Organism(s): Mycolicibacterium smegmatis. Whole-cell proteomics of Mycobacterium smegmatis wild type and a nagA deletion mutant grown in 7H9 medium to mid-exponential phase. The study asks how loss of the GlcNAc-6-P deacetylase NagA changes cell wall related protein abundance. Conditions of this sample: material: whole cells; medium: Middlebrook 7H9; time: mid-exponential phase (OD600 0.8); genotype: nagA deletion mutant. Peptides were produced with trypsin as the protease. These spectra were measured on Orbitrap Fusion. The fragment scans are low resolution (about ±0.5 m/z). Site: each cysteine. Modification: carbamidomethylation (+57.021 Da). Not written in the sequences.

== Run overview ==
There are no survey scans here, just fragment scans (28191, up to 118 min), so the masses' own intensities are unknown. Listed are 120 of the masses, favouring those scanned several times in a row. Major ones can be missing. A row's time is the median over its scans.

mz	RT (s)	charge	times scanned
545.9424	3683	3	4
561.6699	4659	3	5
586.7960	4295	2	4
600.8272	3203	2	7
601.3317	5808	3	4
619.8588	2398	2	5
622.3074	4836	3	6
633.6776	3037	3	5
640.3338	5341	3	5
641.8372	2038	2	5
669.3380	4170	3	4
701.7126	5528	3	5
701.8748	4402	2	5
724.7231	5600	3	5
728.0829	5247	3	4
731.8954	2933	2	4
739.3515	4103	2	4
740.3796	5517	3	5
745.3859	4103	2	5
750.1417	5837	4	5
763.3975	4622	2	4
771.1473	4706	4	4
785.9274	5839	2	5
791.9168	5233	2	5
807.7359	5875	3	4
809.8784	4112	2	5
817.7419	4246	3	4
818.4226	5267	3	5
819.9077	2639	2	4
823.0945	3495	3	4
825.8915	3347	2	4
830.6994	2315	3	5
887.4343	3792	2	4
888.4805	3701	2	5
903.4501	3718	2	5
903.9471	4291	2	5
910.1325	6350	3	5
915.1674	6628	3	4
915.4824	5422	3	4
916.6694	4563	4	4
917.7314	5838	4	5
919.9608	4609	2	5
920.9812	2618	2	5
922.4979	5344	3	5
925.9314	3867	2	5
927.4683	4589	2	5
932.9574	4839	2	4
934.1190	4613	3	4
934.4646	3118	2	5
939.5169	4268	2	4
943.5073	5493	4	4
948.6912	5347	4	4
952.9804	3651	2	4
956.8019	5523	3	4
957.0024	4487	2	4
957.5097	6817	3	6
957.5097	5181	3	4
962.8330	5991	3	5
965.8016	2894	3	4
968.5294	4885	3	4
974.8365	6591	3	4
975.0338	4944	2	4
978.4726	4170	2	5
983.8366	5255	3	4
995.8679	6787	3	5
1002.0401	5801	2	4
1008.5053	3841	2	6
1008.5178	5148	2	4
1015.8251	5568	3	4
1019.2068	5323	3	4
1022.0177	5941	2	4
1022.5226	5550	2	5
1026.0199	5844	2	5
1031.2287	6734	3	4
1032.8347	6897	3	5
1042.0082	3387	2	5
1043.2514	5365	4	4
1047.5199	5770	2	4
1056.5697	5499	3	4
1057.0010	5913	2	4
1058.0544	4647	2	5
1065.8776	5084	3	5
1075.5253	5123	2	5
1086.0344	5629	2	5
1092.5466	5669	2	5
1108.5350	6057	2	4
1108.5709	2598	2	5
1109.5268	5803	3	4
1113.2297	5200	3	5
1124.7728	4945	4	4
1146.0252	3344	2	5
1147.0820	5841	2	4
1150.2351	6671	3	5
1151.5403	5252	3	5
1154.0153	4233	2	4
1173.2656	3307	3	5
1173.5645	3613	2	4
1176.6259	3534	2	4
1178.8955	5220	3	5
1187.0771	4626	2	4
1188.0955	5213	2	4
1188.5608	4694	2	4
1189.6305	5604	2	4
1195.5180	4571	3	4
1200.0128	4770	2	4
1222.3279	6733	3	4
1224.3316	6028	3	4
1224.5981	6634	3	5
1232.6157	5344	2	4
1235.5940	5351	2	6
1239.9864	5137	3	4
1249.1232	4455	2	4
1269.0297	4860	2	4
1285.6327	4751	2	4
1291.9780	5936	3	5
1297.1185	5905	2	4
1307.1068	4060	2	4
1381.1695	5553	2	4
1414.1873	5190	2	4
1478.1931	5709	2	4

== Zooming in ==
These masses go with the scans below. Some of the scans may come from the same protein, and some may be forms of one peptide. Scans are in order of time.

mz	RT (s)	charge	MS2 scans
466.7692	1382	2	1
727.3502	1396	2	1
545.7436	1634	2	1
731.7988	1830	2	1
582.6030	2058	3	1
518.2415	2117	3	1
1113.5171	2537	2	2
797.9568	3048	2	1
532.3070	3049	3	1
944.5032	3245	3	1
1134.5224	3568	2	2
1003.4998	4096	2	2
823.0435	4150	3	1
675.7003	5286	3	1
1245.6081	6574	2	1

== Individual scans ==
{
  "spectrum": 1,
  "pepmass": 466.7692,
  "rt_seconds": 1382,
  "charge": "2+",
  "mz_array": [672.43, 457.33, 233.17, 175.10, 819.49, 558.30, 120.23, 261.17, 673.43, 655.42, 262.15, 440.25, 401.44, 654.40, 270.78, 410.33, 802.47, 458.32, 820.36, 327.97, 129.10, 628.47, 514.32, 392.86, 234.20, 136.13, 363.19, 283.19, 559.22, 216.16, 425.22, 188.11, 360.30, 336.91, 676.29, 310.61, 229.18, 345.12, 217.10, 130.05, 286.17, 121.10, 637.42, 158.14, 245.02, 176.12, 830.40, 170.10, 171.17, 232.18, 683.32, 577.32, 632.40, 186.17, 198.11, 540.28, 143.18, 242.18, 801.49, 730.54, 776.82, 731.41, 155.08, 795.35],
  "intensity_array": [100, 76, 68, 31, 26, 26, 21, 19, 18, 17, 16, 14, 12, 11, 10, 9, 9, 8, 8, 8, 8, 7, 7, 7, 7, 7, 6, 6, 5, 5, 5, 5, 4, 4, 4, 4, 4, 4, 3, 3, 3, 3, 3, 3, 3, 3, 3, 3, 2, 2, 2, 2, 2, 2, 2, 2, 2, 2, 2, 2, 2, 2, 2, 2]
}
Assignments:
  672.43 y6
  457.33 y4
  233.17 a2
  175.10 y1
  819.49 y7
  558.30 y5
  120.23 imm. F
  261.17 b2
  673.43 y6 M+1
  655.42 y6-NH3
  440.25 y4-NH3
  401.44 y7-H2O^2
  654.40 y6-H2O
  270.78 y5-H2O^2
  410.33 y7^2
  802.47 y7-NH3
  458.32 y4 M+1
  820.36 y7 M+1
  559.22 y5 M+1
  360.30 y3
  229.18 y4^2
  286.17 y2-NH3
  158.14 y1-NH3
  540.28 y5-H2O
  801.49 y7-H2O
Interpretation: LFNTPGKR
Confidence in the match: 99%
Not ruled out: none in contention
Source protein: catalase (MSMEI_6071, I7GAC8)

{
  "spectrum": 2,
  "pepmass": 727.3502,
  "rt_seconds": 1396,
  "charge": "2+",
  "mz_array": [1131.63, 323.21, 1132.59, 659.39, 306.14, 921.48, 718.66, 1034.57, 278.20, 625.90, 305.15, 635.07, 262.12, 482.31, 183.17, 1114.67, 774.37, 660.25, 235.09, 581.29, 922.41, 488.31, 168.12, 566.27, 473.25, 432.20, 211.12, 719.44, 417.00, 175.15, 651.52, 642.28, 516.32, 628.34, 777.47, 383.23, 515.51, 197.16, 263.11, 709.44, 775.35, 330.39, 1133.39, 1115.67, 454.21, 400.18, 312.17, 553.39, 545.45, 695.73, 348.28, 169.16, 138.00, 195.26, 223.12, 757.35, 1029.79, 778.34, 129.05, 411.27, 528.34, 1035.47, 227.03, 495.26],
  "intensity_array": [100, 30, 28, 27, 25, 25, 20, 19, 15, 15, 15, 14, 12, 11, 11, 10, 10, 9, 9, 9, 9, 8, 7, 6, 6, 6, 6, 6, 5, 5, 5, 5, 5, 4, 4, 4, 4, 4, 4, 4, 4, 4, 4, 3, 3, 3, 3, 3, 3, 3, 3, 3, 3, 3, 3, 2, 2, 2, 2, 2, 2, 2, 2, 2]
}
Assignments:
  1131.63 y9
  323.21 b3
  1132.59 y9 M+1
  659.39 y5
  306.14 b3-NH3
  921.48 y7
  718.66 p-H2O^2
  1034.57 y8
  625.90 y10-H2O^2
  305.15 b3-H2O
  635.07 y10^2
  1114.67 y9-NH3
  774.37 y6
  660.25 y5 M+1
  922.41 y7 M+1
  168.12 b2-H2O
  175.15 y1
  642.28 y5-NH3
  516.32 b5-NH3
  777.47 b7-H2O
  775.35 y6 M+1
  1115.67 y9-NH3 M+1
  400.18 y3-NH3
  545.45 y4
  757.35 y6-NH3
  528.34 y4-NH3
  1035.47 y8 M+1
Interpretation: QGHPIFDNQNQR
Confidence in the match: 99%
Not ruled out: none in contention
Source protein: catalase (MSMEI_6071, I7GAC8)

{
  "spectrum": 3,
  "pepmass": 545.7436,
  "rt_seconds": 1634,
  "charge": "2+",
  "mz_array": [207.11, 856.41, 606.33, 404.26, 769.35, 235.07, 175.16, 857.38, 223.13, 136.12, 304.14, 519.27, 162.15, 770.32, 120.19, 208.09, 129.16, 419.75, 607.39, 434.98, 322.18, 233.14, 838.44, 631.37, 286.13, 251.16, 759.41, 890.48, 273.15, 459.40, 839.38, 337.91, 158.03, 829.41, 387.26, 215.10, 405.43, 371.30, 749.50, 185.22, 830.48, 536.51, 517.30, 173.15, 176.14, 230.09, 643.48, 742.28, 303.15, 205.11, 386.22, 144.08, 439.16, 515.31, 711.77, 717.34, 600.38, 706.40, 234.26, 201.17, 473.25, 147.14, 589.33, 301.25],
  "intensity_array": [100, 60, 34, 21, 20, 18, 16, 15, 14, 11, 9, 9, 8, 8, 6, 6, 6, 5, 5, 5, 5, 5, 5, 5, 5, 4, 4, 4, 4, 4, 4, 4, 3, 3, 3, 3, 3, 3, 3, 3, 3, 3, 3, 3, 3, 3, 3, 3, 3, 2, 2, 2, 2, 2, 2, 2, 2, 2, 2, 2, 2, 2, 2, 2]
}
Assignments:
  207.11 a2
  856.41 y7
  606.33 y5
  404.26 y3
  769.35 y6
  235.07 b2
  175.16 y1
  857.38 y7 M+1
  136.12 imm. Y
  304.14 b3-H2O
  519.27 y4
  120.19 imm. F
  607.39 y5 M+1
  322.18 b3
  838.44 y7-H2O
  387.26 y3-NH3
  405.43 y3 M+1
  303.15 y2
  386.22 y3-H2O
  589.33 y5-NH3
Interpretation: SFSYSDTQR
Confidence in the match: 99%
Not ruled out: none in contention
Source protein: catalase (MSMEI_6071, I7GAC8)

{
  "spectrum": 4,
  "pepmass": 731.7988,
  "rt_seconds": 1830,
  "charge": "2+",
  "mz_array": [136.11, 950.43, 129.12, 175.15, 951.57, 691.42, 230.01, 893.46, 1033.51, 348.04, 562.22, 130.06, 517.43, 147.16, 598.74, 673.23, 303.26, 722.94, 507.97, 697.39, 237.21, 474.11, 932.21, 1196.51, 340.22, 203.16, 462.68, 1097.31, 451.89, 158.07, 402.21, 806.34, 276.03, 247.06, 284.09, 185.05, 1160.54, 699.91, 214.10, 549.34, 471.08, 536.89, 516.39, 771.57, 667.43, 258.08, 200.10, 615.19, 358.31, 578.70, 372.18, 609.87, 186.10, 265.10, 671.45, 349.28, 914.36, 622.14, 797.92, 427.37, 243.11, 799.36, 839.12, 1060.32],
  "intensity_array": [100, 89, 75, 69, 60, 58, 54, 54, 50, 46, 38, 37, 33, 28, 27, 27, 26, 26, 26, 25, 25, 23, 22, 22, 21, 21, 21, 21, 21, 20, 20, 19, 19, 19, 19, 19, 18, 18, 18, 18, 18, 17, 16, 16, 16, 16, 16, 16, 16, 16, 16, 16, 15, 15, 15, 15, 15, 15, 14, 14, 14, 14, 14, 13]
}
Assignments:
  136.11 imm. Y
  950.43 y9
  175.15 y1 or a2
  951.57 y9 M+1
  691.42 y6
  893.46 y8
  348.04 b3-H2O
  562.22 y5
  722.94 p-H2O^2
  203.16 b2
  1097.31 y10
  158.07 y1-NH3
  806.34 y7
  185.05 b2-H2O
  549.34 y10^2
Interpretation: TTYM[Oxidation]GSDEGGWSR
Confidence in the match: 99%
Not ruled out: none in contention
Source protein: Thioesterase-like superfamily protein (MSMEI_3177, I7FDQ0)

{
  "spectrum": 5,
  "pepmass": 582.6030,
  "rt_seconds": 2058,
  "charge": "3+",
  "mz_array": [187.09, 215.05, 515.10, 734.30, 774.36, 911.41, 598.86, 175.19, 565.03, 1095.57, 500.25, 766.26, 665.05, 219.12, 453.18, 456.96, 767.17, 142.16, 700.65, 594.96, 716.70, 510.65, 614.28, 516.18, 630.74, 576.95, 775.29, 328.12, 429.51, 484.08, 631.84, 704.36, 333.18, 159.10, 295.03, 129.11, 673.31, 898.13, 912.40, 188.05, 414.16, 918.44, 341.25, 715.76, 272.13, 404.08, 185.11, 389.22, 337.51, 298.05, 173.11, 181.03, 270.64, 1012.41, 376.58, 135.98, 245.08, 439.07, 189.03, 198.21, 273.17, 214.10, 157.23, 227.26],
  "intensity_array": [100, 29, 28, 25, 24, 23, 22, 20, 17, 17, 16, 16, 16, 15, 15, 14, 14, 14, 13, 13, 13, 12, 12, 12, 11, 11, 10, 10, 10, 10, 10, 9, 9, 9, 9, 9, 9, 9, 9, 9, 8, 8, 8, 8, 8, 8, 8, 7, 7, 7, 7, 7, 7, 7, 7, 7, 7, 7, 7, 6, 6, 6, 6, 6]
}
Assignments:
  187.09 a2
  215.05 b2
  515.10 y4
  734.30 b7
  774.36 y6
  911.41 y7
  175.19 y1
  766.26 y13^2
  665.05 b12^2
  614.28 y5
  516.18 y4 M+1
  630.74 y10^2
  775.29 y6 M+1
  912.40 y7 M+1
  715.76 y12^2
  298.05 b3-H2O
  1012.41 y8
Interpretation: DVTGLTM[Oxidation]THCVPNER
Confidence in the match: 99%
Not ruled out: none in contention
Source protein: catalase (MSMEI_6071, I7GAC8)

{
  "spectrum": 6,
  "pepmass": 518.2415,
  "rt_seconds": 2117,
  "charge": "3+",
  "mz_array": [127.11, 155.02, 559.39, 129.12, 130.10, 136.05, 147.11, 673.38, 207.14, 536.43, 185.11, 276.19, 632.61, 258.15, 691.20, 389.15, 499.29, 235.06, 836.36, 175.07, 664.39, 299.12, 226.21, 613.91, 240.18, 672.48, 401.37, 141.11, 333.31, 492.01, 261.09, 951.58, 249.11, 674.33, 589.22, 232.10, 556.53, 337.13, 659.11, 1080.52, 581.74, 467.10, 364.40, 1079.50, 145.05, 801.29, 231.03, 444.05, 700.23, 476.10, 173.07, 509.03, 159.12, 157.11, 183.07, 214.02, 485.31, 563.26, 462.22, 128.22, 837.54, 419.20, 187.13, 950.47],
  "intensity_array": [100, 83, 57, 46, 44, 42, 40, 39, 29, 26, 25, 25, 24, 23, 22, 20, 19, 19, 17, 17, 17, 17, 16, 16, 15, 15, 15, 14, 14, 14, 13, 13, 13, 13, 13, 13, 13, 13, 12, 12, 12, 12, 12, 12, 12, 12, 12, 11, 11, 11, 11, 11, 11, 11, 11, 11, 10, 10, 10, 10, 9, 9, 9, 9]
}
Assignments:
  127.11 a2
  155.02 b2
  129.12 y1-H2O
  136.05 imm. Y
  147.11 y1
  673.38 y5
  536.43 y4
  276.19 y2
  258.15 y2-H2O
  389.15 y3
  836.36 y6
  664.39 y10^2
  226.21 b3
  613.91 y9^2
  674.33 y5 M+1
  1079.50 y8
  700.23 y11^2 or b7-NH3
  476.10 y7^2
  837.54 y6 M+1
  419.20 y6^2
  950.47 y7
Interpretation: GPATM[Oxidation]ENYHFLEK
Confidence in the match: 99%
Not ruled out: none in contention
Source protein: catalase (MSMEI_6071, I7GAC8)

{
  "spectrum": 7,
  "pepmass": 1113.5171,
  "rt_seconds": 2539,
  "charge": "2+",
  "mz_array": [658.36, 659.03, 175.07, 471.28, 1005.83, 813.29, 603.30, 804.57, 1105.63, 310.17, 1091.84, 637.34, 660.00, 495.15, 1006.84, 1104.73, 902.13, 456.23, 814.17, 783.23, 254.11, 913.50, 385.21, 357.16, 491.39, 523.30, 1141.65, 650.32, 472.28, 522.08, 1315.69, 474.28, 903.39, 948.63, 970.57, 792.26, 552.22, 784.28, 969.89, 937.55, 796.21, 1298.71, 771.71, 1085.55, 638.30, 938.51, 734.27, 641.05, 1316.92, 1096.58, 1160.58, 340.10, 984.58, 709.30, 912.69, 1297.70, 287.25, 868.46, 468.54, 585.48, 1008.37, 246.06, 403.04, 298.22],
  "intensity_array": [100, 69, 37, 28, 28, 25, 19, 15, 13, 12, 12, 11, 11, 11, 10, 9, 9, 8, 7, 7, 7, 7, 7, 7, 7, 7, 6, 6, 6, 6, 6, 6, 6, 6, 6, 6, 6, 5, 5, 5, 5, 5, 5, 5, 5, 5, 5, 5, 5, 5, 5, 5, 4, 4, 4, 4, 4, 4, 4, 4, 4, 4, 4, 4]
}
Assignments:
  658.36 y11^2
  175.07 y1
  1005.83 y18^2
  813.29 y14^2
  603.30 y5
  1104.73 p-H2O^2
  456.23 b5-H2O
  385.21 b4-H2O
  1315.69 y11
  474.28 b5
  970.57 y8-H2O
  796.21 b8
  1298.71 y11-NH3
  1085.55 y9-H2O
  1297.70 y11-H2O
  1008.37 b10
  403.04 b4
  298.22 b3-H2O
Interpretation: TDVSAQPPDPDDNRDVLTDR
Confidence in the match: 90%
Not ruled out: none in contention
Source protein: catalase (MSMEI_6071, I7GAC8)

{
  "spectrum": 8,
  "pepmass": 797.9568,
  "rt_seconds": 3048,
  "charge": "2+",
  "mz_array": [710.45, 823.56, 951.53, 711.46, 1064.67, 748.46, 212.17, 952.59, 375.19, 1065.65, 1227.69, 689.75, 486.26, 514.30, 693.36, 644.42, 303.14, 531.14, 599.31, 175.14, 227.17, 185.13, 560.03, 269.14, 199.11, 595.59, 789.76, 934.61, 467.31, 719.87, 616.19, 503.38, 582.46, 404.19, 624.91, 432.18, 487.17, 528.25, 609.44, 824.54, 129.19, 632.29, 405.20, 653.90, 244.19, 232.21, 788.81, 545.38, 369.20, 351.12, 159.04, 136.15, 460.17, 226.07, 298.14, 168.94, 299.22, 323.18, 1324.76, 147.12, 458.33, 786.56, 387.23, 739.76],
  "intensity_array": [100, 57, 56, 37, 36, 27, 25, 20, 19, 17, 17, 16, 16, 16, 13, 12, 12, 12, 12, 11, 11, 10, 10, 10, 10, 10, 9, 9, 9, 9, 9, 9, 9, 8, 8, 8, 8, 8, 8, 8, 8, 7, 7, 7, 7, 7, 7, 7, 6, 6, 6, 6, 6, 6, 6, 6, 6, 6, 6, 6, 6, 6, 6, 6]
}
Assignments:
  710.45 y6
  823.56 y7
  951.53 y8
  711.46 y6 M+1
  1064.67 y9
  748.46 y13^2
  952.59 y8 M+1
  1065.65 y9 M+1
  1227.69 y10
  514.30 y4
  693.36 y6-NH3
  644.42 b6
  531.14 b5
  227.17 y2-NH3
  789.76 p-NH3^2
  934.61 y8-NH3
  719.87 y12^2
  824.54 y7 M+1
  244.19 y2
  351.12 b4-NH3
  136.15 imm. Y
  1324.76 y11-NH3
  147.12 y1
Interpretation: VGPNYLQLPVNRPK
Confidence in the match: 99%
Not ruled out: none in contention
Source protein: catalase (MSMEI_6071, I7GAC8)

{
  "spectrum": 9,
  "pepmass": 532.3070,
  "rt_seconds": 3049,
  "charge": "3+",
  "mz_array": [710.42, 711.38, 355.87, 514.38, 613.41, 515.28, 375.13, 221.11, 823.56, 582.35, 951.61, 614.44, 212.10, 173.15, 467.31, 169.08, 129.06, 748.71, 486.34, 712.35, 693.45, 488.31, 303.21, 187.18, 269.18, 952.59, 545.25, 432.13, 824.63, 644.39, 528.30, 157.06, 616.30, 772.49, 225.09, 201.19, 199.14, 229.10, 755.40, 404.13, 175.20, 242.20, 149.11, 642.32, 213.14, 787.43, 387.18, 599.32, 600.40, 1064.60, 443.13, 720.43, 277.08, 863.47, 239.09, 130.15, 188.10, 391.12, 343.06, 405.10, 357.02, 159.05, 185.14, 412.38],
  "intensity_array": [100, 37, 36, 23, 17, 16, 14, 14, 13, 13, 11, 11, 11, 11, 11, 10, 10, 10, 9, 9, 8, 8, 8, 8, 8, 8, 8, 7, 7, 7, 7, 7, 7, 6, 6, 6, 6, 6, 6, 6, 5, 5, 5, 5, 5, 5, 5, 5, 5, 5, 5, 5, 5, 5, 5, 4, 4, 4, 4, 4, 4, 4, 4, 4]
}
Same neutral mass as scan 8, in a different charge state and at about the same time. Shared peaks include that scan's b6, y4, y6, y7, y8 and y13^2.
Assignments:
  710.42 y6
  711.38 y6 M+1
  355.87 y9^3 or y6^2
  514.38 y4
  613.41 y5
  823.56 y7
  951.61 y8
  129.06 a2 or y1-H2O
  748.71 y13^2
  693.45 y6-NH3
  952.59 y8 M+1
  824.63 y7 M+1
  644.39 b6
  157.06 b2
  772.49 b7
  755.40 b7-NH3
  412.38 y7^2
Interpretation: VGPNYLQLPVNRPK
Confidence in the match: 99%
Not ruled out: none in contention
Source protein: catalase (MSMEI_6071, I7GAC8)

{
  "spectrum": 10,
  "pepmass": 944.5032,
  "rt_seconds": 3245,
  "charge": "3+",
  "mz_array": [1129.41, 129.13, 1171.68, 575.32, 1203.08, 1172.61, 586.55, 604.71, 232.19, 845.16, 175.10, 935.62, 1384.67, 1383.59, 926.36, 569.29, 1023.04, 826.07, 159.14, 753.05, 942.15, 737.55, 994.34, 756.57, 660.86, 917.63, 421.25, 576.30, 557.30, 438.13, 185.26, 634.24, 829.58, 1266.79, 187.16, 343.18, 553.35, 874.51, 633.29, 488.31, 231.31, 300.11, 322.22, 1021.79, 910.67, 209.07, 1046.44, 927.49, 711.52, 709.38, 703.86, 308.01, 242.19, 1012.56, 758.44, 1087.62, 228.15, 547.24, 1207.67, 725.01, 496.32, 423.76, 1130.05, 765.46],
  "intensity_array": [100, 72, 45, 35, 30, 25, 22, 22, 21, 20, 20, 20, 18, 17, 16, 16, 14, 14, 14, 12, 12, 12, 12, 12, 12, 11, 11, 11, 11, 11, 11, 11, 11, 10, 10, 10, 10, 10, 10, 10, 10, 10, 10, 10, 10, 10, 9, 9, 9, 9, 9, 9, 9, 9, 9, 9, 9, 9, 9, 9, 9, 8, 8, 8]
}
Assignments:
  1129.41 y20^2
  1171.68 y10
  575.32 b5
  1203.08 y21^2
  1172.61 y10 M+1
  175.10 y1
  1384.67 y12 M+1
  1383.59 y12
  1023.04 y18^2
  159.14 a2
  737.55 y6
  756.57 y13^2
  660.86 b12^2
  576.30 b5 M+1
  557.30 b5-H2O
  1266.79 y22^2
  187.16 b2
  343.18 y3
  874.51 y7
  488.31 y8^2
  300.11 b3
  228.15 y2-H2O
  1207.67 b11
  725.01 b13^2
Interpretation: DAIKFPDVIHALKPDPVTHHQEPAR
Confidence in the match: 99%
Not ruled out: none in contention
Source protein: catalase (MSMEI_6071, I7GAC8)

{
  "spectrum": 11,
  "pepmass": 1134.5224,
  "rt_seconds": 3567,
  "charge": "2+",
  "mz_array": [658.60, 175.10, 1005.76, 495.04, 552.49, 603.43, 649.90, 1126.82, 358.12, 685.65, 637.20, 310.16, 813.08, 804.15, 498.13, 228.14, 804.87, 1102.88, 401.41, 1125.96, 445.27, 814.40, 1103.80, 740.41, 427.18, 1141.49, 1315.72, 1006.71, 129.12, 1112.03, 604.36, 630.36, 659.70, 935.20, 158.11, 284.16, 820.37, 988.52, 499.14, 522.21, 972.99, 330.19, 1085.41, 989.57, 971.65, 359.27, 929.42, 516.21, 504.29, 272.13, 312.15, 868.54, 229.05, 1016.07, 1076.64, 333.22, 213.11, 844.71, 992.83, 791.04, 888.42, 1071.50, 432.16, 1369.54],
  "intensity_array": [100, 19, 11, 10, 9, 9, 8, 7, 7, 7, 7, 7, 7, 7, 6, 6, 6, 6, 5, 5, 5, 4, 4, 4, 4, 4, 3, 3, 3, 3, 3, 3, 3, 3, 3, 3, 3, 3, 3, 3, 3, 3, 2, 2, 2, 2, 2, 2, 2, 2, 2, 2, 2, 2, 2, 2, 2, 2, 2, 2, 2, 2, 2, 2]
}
Relative to scan 7, the neutral mass is about 42.01 Da heavier. The peaks in common include that scan's y1, y5, y11, y11^2, y14^2 and y18^2. Shifted by that mass: scan 7's b4 to 445.27, b5 to 516.21.
Assignments:
  658.60 y11^2
  175.10 y1
  1005.76 y18^2
  603.43 y5
  358.12 b3
  813.08 y14^2
  498.13 b5-H2O
  445.27 b4
  427.18 b4-H2O
  1315.72 y11
  604.36 y5 M+1
  158.11 y1-NH3
  820.37 b8-H2O
  988.52 y8
  499.14 b5-H2O M+1
  330.19 a3
  971.65 y8-NH3
  359.27 b3 M+1
  516.21 b5
  504.29 y4
  272.13 y2-H2O
Interpretation: [Acetyl]-TDVSAQPPDPDDNRDVLTDR
Confidence in the match: 99%
Not ruled out: none in contention
Source protein: catalase (MSMEI_6071, I7GAC8)

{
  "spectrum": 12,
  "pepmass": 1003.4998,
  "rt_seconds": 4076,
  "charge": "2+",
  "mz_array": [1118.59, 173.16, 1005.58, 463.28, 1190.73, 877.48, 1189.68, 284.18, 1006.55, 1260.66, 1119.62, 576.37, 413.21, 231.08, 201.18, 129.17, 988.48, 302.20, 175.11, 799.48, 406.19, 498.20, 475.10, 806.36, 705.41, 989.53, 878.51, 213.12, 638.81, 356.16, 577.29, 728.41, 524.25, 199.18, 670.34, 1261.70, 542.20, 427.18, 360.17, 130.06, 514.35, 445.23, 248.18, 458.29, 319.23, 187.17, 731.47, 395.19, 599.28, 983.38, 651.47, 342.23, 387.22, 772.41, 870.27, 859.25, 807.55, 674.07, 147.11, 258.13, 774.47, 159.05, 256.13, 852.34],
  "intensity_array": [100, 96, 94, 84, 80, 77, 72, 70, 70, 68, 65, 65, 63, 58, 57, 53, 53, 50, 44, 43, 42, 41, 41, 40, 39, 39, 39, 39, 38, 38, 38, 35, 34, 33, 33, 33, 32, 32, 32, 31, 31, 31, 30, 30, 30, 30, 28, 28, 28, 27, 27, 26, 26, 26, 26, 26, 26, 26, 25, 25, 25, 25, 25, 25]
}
Assignments:
  1118.59 y11
  173.16 a2
  1005.58 y10
  463.28 y5
  877.48 y9
  1189.68 y12
  284.18 b3-H2O
  1006.55 y10 M+1
  1260.66 y13
  1119.62 y11 M+1
  576.37 y6
  413.21 b4-H2O
  201.18 b2
  129.17 y1-H2O
  302.20 b3
  406.19 y4
  806.36 y8
  705.41 y7
  878.51 y9 M+1
  1261.70 y13 M+1
  248.18 y2
  319.23 y3
  983.38 b10-H2O
  870.27 b9-H2O
  807.55 y8 M+1
  147.11 y1
Interpretation: SLTEEDAAAIQATELGSATK
Confidence in the match: 99%
Not ruled out: none in contention
Source protein: catalase (MSMEI_6071, I7GAC8)

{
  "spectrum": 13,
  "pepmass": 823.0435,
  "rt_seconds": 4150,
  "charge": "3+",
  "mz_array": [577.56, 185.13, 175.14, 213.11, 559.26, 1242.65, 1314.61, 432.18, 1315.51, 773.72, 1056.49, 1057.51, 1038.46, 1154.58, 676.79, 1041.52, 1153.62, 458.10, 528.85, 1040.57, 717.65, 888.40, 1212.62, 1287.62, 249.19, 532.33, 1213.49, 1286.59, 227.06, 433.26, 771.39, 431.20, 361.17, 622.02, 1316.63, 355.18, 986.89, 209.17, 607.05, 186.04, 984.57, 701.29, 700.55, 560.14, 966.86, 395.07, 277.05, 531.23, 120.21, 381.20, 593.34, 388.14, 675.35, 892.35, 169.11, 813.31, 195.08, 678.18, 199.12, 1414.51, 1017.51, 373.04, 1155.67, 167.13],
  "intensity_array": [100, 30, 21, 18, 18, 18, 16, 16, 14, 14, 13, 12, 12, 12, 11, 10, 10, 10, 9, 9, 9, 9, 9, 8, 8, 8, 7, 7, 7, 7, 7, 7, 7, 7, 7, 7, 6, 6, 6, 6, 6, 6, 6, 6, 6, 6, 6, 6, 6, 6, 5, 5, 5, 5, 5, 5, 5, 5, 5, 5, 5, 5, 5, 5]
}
Assignments:
  577.56 y11^2
  175.14 y1
  559.26 y5
  1314.61 b11
  1315.51 b11 M+1
  1056.49 y10
  1038.46 b9
  1153.62 y11
  458.10 y4
  528.85 y10^2
  888.40 y8
  361.17 y3
  560.14 y5 M+1
  120.21 imm. F
  593.34 b10^2
  892.35 b8-NH3
Interpretation: GDEWRPAPEFEPPADVDTPADR
Confidence in the match: 90%
Not ruled out: none in contention
Source protein: Thioesterase-like superfamily protein (MSMEI_3177, I7FDQ0)

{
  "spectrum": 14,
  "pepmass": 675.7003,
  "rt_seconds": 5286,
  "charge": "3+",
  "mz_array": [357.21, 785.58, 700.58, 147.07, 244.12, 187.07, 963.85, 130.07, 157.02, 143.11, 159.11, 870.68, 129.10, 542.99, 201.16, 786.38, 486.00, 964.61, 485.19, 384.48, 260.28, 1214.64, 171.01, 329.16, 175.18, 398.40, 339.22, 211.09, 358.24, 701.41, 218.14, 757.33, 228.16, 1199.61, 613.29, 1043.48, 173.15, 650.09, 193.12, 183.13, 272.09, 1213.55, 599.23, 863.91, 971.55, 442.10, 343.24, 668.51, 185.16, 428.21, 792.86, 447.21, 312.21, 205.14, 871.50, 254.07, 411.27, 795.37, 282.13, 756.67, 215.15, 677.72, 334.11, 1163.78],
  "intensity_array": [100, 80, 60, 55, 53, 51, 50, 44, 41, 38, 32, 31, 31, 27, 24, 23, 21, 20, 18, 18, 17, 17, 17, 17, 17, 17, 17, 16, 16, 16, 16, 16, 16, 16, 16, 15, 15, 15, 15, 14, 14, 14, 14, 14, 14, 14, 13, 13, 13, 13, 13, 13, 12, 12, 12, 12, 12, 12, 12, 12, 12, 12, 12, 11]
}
Assignments:
  357.21 y3
  785.58 y14^2
  700.58 y12^2
  147.07 y1
  963.85 y18^2
  157.02 b2
  870.68 y16^2 or y7
  129.10 a2 or y1-H2O
  542.99 y9^2
  485.19 a6 or y8^2
  260.28 y2
  339.22 y3-H2O
  358.24 y3 M+1
  757.33 y13^2
  1199.61 y10
  650.09 y11^2
  599.23 y5
  343.24 b4
Interpretation: VGEGLGITVDDVRDLEPLK
Confidence in the match: 99%
Not ruled out: none in contention
Source protein: catalase (MSMEI_6071, I7GAC8)

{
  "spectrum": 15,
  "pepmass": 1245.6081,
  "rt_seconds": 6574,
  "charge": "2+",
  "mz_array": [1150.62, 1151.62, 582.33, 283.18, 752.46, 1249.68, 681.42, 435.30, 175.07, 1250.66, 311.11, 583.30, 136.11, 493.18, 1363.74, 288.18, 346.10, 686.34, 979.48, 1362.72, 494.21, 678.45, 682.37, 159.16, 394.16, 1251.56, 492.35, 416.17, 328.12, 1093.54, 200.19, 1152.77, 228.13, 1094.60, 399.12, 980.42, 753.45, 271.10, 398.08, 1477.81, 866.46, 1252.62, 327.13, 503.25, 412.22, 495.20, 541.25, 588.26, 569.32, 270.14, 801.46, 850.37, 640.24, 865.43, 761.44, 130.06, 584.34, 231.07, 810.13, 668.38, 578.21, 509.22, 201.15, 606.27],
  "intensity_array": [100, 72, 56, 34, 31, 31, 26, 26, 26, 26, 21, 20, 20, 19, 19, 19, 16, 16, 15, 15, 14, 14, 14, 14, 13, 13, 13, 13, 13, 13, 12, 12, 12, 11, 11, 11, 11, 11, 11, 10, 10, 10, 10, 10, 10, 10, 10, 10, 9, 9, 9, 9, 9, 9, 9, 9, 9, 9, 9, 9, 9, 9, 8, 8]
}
Assignments:
  1150.62 y10
  1151.62 y10 M+1
  582.33 y4
  283.18 a2
  752.46 y6
  1249.68 y11
  681.42 y5
  435.30 y3
  175.07 y1
  1250.66 y11 M+1
  311.11 b2
  583.30 y4 M+1
  136.11 imm. Y
  288.18 y2
  979.48 y8
  1362.72 y12
  682.37 y5 M+1
  159.16 imm. W
  394.16 b3-H2O
  1093.54 y9
  980.42 y8 M+1
  753.45 y6 M+1
  1477.81 y13
  412.22 b3
  541.25 b4
  270.14 y2-H2O
  865.43 y7
Interpretation: FYTEDGNWDLVGNNLAVFFIR
Confidence in the match: 99%
Not ruled out: none in contention
Source protein: catalase (MSMEI_6071, I7GAC8)

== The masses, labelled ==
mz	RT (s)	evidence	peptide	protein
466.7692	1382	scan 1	LFNTPGKR	catalase (I7GAC8)
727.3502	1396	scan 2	QGHPIFDNQNQR	catalase (I7GAC8)
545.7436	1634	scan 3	SFSYSDTQR	catalase (I7GAC8)
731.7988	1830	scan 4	TTYM[Oxidation]GSDEGGWSR	Thioesterase-like superfamily protein (I7FDQ0)
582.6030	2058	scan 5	DVTGLTM[Oxidation]THCVPNER	catalase (I7GAC8)
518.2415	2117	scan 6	GPATM[Oxidation]ENYHFLEK	catalase (I7GAC8)
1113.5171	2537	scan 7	TDVSAQPPDPDDNRDVLTDR	catalase (I7GAC8)
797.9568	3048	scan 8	VGPNYLQLPVNRPK	catalase (I7GAC8)
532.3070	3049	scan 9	VGPNYLQLPVNRPK	catalase (I7GAC8)
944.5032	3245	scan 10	DAIKFPDVIHALKPDPVTHHQEPAR	catalase (I7GAC8)
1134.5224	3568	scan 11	[Acetyl]-TDVSAQPPDPDDNRDVLTDR	catalase (I7GAC8)
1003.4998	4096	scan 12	SLTEEDAAAIQATELGSATK	catalase (I7GAC8)
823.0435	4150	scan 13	GDEWRPAPEFEPPADVDTPADR	Thioesterase-like superfamily protein (I7FDQ0)
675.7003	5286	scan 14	VGEGLGITVDDVRDLEPLK	catalase (I7GAC8)
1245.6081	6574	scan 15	FYTEDGNWDLVGNNLAVFFIR	catalase (I7GAC8)

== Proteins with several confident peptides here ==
- Scans 1, 2, 3, 5, 6, 7, 8, 9, 10, 11, 12, 14 and 15: 11 peptides of catalase (MSMEI_6071, I7GAC8). These scans cover residues 2-33, 39-51, 95-102, 132-177, 240-259, 351-359, 362-375, 493-511 and 533-547 of its 553 residues.
- Scans 4 and 13: 2 peptides of Thioesterase-like superfamily protein (MSMEI_3177, I7FDQ0). These scans cover residues 131-165 of its 291 residues.